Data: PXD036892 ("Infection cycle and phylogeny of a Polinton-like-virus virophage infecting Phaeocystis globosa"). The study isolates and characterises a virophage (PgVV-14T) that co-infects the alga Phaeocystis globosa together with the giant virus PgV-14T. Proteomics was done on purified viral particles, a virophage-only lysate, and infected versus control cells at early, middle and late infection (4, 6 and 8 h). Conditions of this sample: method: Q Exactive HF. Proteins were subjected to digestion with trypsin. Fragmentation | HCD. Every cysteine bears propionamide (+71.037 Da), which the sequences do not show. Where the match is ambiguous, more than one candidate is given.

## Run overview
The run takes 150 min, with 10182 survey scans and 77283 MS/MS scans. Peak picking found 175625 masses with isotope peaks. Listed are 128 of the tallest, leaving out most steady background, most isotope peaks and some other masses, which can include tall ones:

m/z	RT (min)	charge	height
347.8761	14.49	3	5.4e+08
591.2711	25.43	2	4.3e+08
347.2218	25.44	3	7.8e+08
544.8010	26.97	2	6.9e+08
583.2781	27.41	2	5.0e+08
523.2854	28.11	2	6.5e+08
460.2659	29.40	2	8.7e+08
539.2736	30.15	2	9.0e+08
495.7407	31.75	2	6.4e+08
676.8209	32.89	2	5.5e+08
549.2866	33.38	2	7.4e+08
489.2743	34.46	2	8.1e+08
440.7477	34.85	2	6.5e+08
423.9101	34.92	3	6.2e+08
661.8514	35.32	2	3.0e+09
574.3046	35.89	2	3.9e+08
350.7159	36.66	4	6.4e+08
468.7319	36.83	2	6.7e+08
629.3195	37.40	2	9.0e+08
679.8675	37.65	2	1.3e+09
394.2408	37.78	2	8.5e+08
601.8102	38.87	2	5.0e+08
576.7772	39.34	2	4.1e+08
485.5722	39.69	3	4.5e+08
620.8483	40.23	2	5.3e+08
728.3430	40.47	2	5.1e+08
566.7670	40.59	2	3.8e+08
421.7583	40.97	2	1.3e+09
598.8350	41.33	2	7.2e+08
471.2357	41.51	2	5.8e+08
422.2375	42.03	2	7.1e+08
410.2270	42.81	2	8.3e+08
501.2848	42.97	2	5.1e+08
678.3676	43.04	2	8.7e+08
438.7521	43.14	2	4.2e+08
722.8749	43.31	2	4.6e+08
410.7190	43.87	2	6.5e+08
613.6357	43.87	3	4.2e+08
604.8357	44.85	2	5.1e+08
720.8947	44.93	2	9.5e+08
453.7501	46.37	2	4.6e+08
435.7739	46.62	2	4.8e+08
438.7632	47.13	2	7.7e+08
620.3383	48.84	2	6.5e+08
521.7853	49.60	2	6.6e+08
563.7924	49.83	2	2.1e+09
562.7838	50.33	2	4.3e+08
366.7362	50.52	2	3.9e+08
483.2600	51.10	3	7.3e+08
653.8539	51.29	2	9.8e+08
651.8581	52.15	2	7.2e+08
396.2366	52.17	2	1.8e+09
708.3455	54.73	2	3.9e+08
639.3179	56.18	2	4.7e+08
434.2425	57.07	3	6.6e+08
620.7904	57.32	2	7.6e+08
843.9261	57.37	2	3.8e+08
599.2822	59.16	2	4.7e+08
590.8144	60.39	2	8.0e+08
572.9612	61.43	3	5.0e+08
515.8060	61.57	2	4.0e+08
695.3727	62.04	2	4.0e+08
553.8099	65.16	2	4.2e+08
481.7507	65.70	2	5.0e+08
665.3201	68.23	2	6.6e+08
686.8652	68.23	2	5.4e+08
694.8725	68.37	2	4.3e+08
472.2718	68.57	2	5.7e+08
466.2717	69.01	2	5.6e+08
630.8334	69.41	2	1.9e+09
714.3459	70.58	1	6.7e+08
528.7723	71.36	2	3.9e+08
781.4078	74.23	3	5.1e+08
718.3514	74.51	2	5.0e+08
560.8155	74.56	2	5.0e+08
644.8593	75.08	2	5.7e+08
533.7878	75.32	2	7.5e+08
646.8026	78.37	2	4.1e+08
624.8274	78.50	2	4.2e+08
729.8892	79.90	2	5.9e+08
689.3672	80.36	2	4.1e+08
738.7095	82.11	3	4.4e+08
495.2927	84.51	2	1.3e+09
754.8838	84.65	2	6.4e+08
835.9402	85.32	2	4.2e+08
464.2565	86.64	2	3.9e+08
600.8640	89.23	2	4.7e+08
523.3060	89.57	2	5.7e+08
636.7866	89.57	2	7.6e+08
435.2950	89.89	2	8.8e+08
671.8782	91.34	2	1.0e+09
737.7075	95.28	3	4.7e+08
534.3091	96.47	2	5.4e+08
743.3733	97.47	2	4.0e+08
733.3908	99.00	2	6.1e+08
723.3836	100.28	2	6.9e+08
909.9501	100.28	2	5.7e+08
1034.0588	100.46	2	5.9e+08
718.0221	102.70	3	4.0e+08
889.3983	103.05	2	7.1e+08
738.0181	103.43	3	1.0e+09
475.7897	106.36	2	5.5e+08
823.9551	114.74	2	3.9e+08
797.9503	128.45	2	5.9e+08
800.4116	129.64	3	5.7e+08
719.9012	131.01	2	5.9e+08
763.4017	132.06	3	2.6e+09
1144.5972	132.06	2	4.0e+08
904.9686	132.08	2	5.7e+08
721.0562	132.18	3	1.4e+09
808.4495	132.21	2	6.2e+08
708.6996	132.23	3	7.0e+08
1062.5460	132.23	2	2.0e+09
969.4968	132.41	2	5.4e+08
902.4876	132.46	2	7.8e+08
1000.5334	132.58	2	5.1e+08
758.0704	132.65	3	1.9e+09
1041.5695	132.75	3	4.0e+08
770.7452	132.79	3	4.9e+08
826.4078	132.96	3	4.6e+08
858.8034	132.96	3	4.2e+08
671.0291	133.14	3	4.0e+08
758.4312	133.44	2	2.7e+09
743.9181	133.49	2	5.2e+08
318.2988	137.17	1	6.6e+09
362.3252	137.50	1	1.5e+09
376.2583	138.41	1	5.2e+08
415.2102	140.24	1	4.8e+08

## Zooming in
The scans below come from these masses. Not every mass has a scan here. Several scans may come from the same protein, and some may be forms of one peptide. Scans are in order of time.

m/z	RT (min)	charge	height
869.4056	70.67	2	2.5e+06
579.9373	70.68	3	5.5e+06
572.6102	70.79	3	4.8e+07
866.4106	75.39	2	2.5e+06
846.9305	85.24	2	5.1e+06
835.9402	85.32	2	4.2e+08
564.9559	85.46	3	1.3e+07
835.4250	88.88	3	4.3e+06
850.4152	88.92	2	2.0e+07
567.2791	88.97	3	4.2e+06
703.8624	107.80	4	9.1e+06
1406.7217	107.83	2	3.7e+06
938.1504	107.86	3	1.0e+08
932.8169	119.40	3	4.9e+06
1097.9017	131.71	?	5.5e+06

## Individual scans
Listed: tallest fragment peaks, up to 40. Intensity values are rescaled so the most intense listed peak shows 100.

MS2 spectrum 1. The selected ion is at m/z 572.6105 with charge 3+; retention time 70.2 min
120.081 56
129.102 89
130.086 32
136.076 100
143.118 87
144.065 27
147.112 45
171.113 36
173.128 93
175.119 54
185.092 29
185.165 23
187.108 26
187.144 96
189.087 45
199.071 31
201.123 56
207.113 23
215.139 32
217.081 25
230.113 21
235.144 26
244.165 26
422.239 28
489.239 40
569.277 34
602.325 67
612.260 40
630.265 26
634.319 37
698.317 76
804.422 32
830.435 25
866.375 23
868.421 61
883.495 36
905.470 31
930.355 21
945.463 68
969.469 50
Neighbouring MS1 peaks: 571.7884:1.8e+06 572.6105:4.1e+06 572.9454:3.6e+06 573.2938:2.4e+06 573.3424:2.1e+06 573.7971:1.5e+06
Hits: {"DTQTTTVTGIEM(+15.99)FQK": "confident"}
Protein: Elongation factor Tu, chloroplastic (tufA, R9ZS77, Phaeocystis globosa)
Fragment assignments:
ion	m/z
y1-H2O	129.102
y5	698.317
y7	868.421
F immonium	120.081
y8	969.469
y1	147.112
a2	189.087
y5-CH4SO	634.319
y4	569.277
y1-NH3	130.086
y7-CH4SO	804.422
y8-CH4SO	905.470
b2-H2O	199.071
y3	422.239
b6-H2O	630.265
b2	217.081

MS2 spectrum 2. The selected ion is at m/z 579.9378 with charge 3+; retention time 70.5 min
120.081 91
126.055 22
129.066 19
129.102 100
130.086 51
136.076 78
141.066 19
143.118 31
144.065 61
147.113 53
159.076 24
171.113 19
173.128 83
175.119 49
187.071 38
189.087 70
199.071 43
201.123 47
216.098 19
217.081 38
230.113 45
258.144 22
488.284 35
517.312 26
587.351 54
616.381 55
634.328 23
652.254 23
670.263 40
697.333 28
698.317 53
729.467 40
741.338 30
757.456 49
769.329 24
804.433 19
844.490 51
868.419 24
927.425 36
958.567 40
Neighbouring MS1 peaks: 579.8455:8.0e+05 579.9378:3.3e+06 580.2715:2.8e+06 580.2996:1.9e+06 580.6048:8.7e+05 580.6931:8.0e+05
Hits: unidentified

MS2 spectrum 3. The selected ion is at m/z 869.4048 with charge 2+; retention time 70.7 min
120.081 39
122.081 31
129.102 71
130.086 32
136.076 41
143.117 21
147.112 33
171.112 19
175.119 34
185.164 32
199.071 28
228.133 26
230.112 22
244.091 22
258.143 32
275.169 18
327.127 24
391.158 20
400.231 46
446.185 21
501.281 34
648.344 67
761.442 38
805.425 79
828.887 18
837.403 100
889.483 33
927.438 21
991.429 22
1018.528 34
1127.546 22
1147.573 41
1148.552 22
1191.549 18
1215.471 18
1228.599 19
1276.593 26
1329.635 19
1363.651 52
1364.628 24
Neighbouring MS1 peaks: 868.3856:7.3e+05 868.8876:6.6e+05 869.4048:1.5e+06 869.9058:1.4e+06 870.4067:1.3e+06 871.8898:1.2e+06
Hits: {"DTQTTTVTGIEM(+15.99)FQK + a sodium ion in place of a proton (+21.982 Da) (site open)": "tentative"}
Protein: Elongation factor Tu, chloroplastic (tufA, R9ZS77, Phaeocystis globosa), if the peptide is right
Fragment assignments:
ion	m/z
p-CH4SO++	837.403
y1-H2O	129.102
F immonium	120.081
y1	147.112
y2-NH3	258.143
y1-NH3	130.086
b2-H2O	199.071
b3-H2O	327.127
b4	446.185
y10	1191.549
y2	275.169

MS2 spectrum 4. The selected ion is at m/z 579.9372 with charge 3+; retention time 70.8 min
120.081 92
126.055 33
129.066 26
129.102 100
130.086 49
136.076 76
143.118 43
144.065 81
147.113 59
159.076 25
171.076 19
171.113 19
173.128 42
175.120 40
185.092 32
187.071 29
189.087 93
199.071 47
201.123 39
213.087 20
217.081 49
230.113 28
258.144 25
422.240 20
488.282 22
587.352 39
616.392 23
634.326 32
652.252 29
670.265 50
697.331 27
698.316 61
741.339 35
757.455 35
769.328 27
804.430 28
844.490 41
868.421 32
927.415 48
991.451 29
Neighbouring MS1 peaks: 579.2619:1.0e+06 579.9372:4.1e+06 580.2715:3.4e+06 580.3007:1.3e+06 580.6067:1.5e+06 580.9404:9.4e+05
Hits: unknown

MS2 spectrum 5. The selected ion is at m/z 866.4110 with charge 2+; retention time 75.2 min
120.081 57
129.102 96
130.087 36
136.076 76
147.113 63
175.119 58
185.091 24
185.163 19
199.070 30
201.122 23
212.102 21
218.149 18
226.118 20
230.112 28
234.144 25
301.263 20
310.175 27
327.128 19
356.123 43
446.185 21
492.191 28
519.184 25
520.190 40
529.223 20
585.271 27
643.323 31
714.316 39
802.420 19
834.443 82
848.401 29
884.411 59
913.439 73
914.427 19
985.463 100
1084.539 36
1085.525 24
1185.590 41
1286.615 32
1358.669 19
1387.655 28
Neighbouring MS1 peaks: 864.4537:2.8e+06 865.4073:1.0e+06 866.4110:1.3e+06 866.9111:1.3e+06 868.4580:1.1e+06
Against scan 1, the neutral mass is about 16.00 Da heavier. Recurring here: that scan's y1. Moved by the same mass: scan 1's y4 to 585.271, y5 to 714.316, y7 to 884.411, y8 to 985.463.
Hits: {"DTQTTTVTGIEM(+31.99)FQK": "fairly confident"}
Protein: Elongation factor Tu, chloroplastic (tufA, R9ZS77, Phaeocystis globosa)
Fragment assignments:
ion	m/z
y8	985.463
y1-H2O	129.102
y1	147.113
y7	884.411
F immonium	120.081
y10	1185.590
y5	714.316
y9	1084.539
y1-NH3	130.087
y11	1286.615
b2-H2O	199.070
b8	848.401
int TQ	230.112
y12	1387.655
y4	585.271
int TV	201.122
int TQ-H2O	212.102
b4	446.185
b5-H2O	529.223
b3-H2O	327.128

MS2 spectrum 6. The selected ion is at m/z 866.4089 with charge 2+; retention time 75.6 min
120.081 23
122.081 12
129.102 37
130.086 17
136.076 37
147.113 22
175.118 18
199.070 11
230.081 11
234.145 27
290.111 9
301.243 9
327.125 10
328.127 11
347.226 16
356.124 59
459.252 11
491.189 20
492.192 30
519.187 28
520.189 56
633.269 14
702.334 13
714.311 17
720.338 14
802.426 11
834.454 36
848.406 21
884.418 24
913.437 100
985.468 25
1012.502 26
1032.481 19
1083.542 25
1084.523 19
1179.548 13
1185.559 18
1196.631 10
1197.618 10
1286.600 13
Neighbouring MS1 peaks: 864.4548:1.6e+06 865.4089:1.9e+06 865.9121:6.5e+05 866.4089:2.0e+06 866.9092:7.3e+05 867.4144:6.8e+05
Hits: {"DTQTTTVTGIEM(+31.99)FQK": "tentative"}
Protein: Elongation factor Tu, chloroplastic (tufA, R9ZS77, Phaeocystis globosa), if the peptide is right
Fragment assignments:
ion	m/z
y1-H2O	129.102
y8	985.468
y7	884.418
F immonium	120.081
y1	147.113
b8	848.406
y9	1084.523
y10	1185.559
y5	714.311
y1-NH3	130.086
b2-H2O	199.070
b3-H2O	327.125

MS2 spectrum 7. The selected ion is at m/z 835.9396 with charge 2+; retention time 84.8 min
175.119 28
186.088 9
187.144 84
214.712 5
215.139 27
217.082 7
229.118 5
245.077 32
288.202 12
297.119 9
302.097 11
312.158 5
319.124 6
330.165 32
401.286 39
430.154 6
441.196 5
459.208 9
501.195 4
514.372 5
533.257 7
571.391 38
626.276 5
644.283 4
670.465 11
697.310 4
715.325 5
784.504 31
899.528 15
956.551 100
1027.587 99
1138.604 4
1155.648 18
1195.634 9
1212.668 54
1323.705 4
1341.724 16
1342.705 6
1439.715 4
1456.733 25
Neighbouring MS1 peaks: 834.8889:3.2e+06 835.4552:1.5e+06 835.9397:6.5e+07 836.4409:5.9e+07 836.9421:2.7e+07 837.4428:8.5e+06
Hits: {"TLDEGQAGDNVGILIR": "tentative", "TLDEGQAGDNVGILLR": "tentative"}
These differ only by I and L, which have the same mass.
Protein: Elongation factor Tu, chloroplastic (tufA, R9ZS77, Phaeocystis globosa)
Fragment assignments (best match):
ion	m/z
y9	956.551
y10	1027.587
a2	187.144
y12	1212.668
y3	401.286
y5	571.391
b3	330.165
int DE	245.077
y7	784.504
y1	175.119
b2	215.139
y14	1456.733
y11	1155.648
y8	899.528
y2	288.202
int DEG	302.097
y6	670.465
b4	459.208
y12-NH3	1195.634
int GQ	186.088
int DE-CO	217.082
int DEGQ	430.154
b3-H2O	312.158
b6-H2O	626.276
int LD	229.118
b7	715.325
b4-H2O	441.196
y4	514.372
b6	644.283
y14-NH3	1439.715
b7-H2O	697.310
y13-H2O	1323.705

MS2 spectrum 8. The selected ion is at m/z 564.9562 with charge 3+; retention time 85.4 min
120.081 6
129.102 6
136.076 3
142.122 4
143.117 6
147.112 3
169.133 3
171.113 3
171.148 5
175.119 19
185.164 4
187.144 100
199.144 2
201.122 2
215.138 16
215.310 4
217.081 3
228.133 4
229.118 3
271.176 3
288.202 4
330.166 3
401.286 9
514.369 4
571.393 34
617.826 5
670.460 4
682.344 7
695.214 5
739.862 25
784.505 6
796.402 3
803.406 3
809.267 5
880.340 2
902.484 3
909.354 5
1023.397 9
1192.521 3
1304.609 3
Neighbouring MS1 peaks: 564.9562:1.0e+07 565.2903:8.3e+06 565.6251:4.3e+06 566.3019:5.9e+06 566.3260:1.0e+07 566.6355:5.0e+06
Hits: {"TLDEGQAGDNVGILIR and a sodium ion in place of a proton (+21.982 Da), position not fixed by the fragments": "tentative", "TLDEGQAGDNVGILLR + a sodium ion in place of a proton (+21.982 Da) (site open)": "tentative"}
These differ only by I and L, which have the same mass.
Protein: Elongation factor Tu, chloroplastic (tufA, R9ZS77, Phaeocystis globosa)
Fragment assignments (best match):
ion	m/z
a2	187.144
y5	571.393
y14++	739.862
y1	175.119
b2	215.138
b10	1023.397
y3	401.286
y13++	682.344
int GI-CO	143.117
y7	784.505
b9	909.354
y12++	617.826
y6	670.460
y2	288.202
y4	514.369
y15++	796.402
y2-NH3	271.176
b3	330.166
int GI	171.113
int LD	229.118
int LD-CO	201.122

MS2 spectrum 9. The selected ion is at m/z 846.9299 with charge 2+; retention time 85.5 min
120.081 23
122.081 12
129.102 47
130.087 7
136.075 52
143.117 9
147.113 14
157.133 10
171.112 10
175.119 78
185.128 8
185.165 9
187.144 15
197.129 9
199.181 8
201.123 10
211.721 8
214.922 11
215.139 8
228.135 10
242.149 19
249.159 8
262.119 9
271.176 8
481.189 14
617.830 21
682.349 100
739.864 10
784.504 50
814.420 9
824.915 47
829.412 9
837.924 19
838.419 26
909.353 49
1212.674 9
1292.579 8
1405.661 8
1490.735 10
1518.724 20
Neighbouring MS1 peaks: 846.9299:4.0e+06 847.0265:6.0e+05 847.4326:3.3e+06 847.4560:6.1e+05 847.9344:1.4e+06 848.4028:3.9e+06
Hits: {"TLDEGQAGDNVGILIR and a sodium ion in place of a proton (+21.982 Da), position not fixed by the fragments": "doubtful", "TLDEGQAGDNVGILLR, carrying a sodium ion in place of a proton (+21.982 Da) at an undetermined site": "doubtful"}
These differ only by I and L, which have the same mass.
Protein: Elongation factor Tu, chloroplastic (tufA, R9ZS77, Phaeocystis globosa), if the peptide is right
Fragment assignments (best match):
ion	m/z
y1	175.119
y7	784.504
b9	909.353
p-NH3++	838.419
b15	1518.724
p-H2O++	837.924
a2	187.144
b4	481.189
y14++	739.864
int GI	171.112
y12	1212.674
int GI-CO	143.117
b2-H2O	197.129
y2-NH3	271.176
b2	215.139
b13	1292.579
b14	1405.661

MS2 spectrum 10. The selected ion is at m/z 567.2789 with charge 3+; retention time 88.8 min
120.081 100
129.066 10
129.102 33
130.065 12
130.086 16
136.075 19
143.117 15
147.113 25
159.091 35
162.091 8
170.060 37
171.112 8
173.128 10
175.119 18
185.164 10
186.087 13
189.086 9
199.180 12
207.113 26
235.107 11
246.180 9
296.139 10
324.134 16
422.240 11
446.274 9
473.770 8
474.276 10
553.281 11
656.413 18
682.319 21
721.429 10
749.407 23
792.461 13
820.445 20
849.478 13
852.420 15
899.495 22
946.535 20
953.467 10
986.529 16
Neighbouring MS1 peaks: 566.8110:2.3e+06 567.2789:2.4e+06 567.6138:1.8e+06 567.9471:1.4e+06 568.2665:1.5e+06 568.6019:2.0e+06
Compared with scan 1, the neutral mass is about 15.99 Da lighter. Recurring here: that scan's y1 and y3. Moved by the same mass: scan 1's y4 to 553.281, y5 to 682.319, y7 to 852.420, y8 to 953.467.
Hits: {"DTQTTTVTGIEMFQK": "fairly confident"}
Protein: Elongation factor Tu, chloroplastic (tufA, R9ZS77, Phaeocystis globosa)
Fragment assignments:
ion	m/z
F immonium	120.081
y1-H2O	129.102
y1	147.113
y5	682.319
y1-NH3	130.086
y7	852.420
y4	553.281
y3	422.240
y8	953.467
a2	189.086

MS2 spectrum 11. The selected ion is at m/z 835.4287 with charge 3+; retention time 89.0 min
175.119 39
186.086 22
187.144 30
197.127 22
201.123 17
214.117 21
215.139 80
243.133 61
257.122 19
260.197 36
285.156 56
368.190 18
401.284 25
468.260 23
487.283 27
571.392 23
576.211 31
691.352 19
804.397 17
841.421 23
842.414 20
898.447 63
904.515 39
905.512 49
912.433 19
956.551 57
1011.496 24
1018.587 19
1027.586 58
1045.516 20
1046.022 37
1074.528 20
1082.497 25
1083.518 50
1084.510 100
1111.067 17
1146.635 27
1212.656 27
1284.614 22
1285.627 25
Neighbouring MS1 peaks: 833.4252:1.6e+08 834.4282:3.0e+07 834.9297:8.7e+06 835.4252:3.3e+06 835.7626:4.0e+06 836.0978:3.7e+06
Hits: {"GIEMFQKTLDEGQAGDNVGILIR": "tentative", "GIEMFQKTLDEGQAGDNVGILLR": "tentative"}
These differ only by I and L, which have the same mass.
Protein: Elongation factor Tu, chloroplastic (tufA, R9ZS77, Phaeocystis globosa)
Fragment assignments (best match):
ion	m/z
y10	1027.586
y9	956.551
y1	175.119
y12	1212.656
y3	401.284
y5	571.392

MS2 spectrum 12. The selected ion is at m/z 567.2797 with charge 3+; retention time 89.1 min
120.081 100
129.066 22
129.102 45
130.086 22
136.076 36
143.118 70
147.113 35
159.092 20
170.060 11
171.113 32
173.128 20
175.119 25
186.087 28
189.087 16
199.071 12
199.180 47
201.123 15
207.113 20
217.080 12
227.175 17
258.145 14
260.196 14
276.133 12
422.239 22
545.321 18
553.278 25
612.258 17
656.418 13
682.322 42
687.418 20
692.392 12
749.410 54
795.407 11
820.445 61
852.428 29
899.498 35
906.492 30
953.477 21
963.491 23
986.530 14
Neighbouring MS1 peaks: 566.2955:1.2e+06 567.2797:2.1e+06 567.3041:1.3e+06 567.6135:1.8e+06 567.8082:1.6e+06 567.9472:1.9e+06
Same precursor as scan 10 and at about the same time. Shared peaks include scan 10's y1, y3, y4, y5, y7 and y8.
Hits: {"DTQTTTVTGIEMFQK": "confident"}
Protein: Elongation factor Tu, chloroplastic (tufA, R9ZS77, Phaeocystis globosa)
Fragment assignments:
ion	m/z
F immonium	120.081
y1-H2O	129.102
y5	682.322
y1	147.113
y7	852.428
y4	553.278
y3	422.239
y1-NH3	130.086
y8	953.477
a2	189.087
y2-NH3	258.145
b2-H2O	199.071
b2	217.080
y6	795.407

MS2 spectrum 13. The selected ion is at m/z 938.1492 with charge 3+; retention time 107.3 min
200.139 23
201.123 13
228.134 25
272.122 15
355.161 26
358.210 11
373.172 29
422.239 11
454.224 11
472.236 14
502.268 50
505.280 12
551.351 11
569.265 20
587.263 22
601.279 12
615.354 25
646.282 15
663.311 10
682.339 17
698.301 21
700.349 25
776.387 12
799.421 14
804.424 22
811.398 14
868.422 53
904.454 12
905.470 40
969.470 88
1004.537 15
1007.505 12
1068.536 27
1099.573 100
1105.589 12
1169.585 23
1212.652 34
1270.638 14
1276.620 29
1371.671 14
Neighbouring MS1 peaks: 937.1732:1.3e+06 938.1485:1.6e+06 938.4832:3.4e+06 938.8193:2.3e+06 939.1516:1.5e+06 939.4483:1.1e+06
Against scan 1, the neutral mass is about 1096.62 Da heavier. The peaks in common include that scan's y3, y4, y7 and y8.
Hits: {"VGDTVDIVGLKDTQTTTVTGIEM(+15.99)FQK": "confident"}
Protein: Elongation factor Tu, chloroplastic (tufA, R9ZS77, Phaeocystis globosa)
Fragment assignments:
ion	m/z
y8	969.470
y7	868.422
y8-CH4SO	905.470
b12	1212.652
b4	373.172
y9	1068.536
b4-H2O	355.161
b7	700.349
y10	1169.585
y7-CH4SO	804.424
b6	587.263
y4	569.265
b7-H2O	682.339
b3	272.122
y9-CH4SO	1004.537
y12	1371.671
y11	1270.638
y6	811.398
b5	472.236
b8	799.421
int TV	201.123
y18++	1007.505
y10-CH4SO	1105.589
b5-H2O	454.224
y3	422.239

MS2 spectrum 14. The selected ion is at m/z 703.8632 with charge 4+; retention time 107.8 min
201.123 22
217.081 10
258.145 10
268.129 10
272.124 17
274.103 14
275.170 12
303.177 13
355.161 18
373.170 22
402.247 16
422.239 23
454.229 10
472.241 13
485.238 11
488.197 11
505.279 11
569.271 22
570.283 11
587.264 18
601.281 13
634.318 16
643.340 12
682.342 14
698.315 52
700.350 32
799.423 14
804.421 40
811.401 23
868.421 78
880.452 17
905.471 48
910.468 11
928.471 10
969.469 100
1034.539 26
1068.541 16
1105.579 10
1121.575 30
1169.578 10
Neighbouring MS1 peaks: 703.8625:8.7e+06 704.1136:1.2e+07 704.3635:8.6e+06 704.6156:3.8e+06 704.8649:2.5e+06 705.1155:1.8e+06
Same neutral mass as scan 13, in a different charge state and at about the same time. The peaks in common include that scan's b8, y3, y4, y6, y7, y8, y9 and y10.
Hits: {"VGDTVDIVGLKDTQTTTVTGIEM(+15.99)FQK": "confident"}
Protein: Elongation factor Tu, chloroplastic (tufA, R9ZS77, Phaeocystis globosa)
Fragment assignments:
ion	m/z
y8	969.469
y7	868.421
y5	698.315
y8-CH4SO	905.471
y7-CH4SO	804.421
b7	700.350
y3	422.239
y6	811.401
y4	569.271
b4	373.170
int TV	201.123
b6	587.264
b4-H2O	355.161
b3	272.124
y5-CH4SO	634.318
y9	1068.541
b7-H2O	682.342
b8	799.423
int GDT	274.103
b5	472.241
y2	275.170
y4-CH4SO	505.279
y8++	485.238
y10	1169.578
y2-NH3	258.145
int DT	217.081
y10-CH4SO	1105.579
b5-H2O	454.229

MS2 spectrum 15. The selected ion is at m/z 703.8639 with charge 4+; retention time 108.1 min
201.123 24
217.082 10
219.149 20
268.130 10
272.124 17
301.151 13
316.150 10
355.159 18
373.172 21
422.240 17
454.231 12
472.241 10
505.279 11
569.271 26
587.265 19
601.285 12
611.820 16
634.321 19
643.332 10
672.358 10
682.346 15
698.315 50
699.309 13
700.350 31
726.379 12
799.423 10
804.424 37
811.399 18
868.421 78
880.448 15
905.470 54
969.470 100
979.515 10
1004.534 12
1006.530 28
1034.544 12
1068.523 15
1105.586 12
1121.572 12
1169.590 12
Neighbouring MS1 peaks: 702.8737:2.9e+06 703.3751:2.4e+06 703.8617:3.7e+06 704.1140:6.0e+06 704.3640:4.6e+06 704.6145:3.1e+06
Same neutral mass as scan 13, at another charge. The peaks in common include scan 13's b8, y3, y4, y6, y7, y8, y9 and y10.
Hits: {"VGDTVDIVGLKDTQTTTVTGIEM(+15.99)FQK": "confident"}
Protein: Elongation factor Tu, chloroplastic (tufA, R9ZS77, Phaeocystis globosa)
Fragment assignments:
ion	m/z
y8	969.470
y7	868.421
y8-CH4SO	905.470
y5	698.315
y7-CH4SO	804.424
b7	700.350
y4	569.271
int TV	201.123
b4	373.172
b6	587.265
y5-CH4SO	634.321
b4-H2O	355.159
y6	811.399
y3	422.240
b3	272.124
b7-H2O	682.346
y9	1068.523
y10-CH4SO	1105.586
y10	1169.590
y9-CH4SO	1004.534
b5-H2O	454.231
y4-CH4SO	505.279
int DT	217.082
b5	472.241
b8	799.423
a7	672.358
int DTV	316.150

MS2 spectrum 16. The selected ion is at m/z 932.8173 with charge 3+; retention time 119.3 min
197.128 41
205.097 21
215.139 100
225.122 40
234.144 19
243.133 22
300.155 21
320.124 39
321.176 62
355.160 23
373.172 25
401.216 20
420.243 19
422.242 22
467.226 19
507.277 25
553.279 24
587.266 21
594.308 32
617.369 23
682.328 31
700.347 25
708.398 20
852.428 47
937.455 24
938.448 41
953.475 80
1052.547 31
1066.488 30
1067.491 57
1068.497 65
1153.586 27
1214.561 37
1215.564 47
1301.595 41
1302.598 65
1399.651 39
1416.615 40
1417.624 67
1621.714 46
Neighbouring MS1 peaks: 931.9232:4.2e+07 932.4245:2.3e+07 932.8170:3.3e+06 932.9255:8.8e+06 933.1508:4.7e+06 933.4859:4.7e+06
Relative to scan 14, this peptide measures about 15.99 Da lighter. The peaks in common include scan 14's b4, b6, b7 and y3. Shifted by that mass: that scan's y4 to 553.279, y5 to 682.328, y7 to 852.428, y8 to 953.475, y9 to 1052.547.
Hits: {"VGDTVDIVGLKDTQTTTVTGIEMFQK": "fairly confident"}
Protein: Elongation factor Tu, chloroplastic (tufA, R9ZS77, Phaeocystis globosa)
Fragment assignments:
ion	m/z
y8	953.475
y7	852.428
y9	1052.547
y5	682.328
y10	1153.586
b4	373.172
b7	700.347
y4	553.279
b4-H2O	355.160
y3	422.242
int GIE	300.155
b6	587.266

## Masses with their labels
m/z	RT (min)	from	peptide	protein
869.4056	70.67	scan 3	DTQTTTVTGIEM(+15.99)FQK with a sodium ion in place of a proton (+21.982 Da) (unlocalised) (only a guess)	tufA, if the peptide is right
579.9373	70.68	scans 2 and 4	not assigned	-
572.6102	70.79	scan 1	DTQTTTVTGIEM(+15.99)FQK	tufA
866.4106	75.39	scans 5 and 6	DTQTTTVTGIEM(+31.99)FQK	tufA
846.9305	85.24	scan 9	TLDEGQAGDNVGILIR and a sodium ion in place of a proton (+21.982 Da), position not fixed by the fragments (only a guess)	tufA, if the peptide is right
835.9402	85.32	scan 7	TLDEGQAGDNVGILIR (I or L uncertain)	tufA
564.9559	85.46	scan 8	TLDEGQAGDNVGILIR plus a sodium ion in place of a proton (+21.982 Da), site not determined (I or L uncertain)	tufA
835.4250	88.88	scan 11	GIEMFQKTLDEGQAGDNVGILIR (I or L uncertain)	tufA
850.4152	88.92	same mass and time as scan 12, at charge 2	DTQTTTVTGIEMFQK	tufA
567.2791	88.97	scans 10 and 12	DTQTTTVTGIEMFQK	tufA
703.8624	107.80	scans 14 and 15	VGDTVDIVGLKDTQTTTVTGIEM(+15.99)FQK	tufA
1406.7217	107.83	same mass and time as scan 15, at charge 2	VGDTVDIVGLKDTQTTTVTGIEM(+15.99)FQK	tufA
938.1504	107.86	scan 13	VGDTVDIVGLKDTQTTTVTGIEM(+15.99)FQK	tufA
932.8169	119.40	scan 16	VGDTVDIVGLKDTQTTTVTGIEMFQK	tufA
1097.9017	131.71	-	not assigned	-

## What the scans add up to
- Scans 1, 5, 7, 8, 10, 11, 12, 13, 14, 15 and 16: 4 peptides of Elongation factor Tu, chloroplastic (tufA, R9ZS77, Phaeocystis globosa). These scans cover residues 248-289 of its 408 residues. Scans 3, 6 and 9 may belong here too.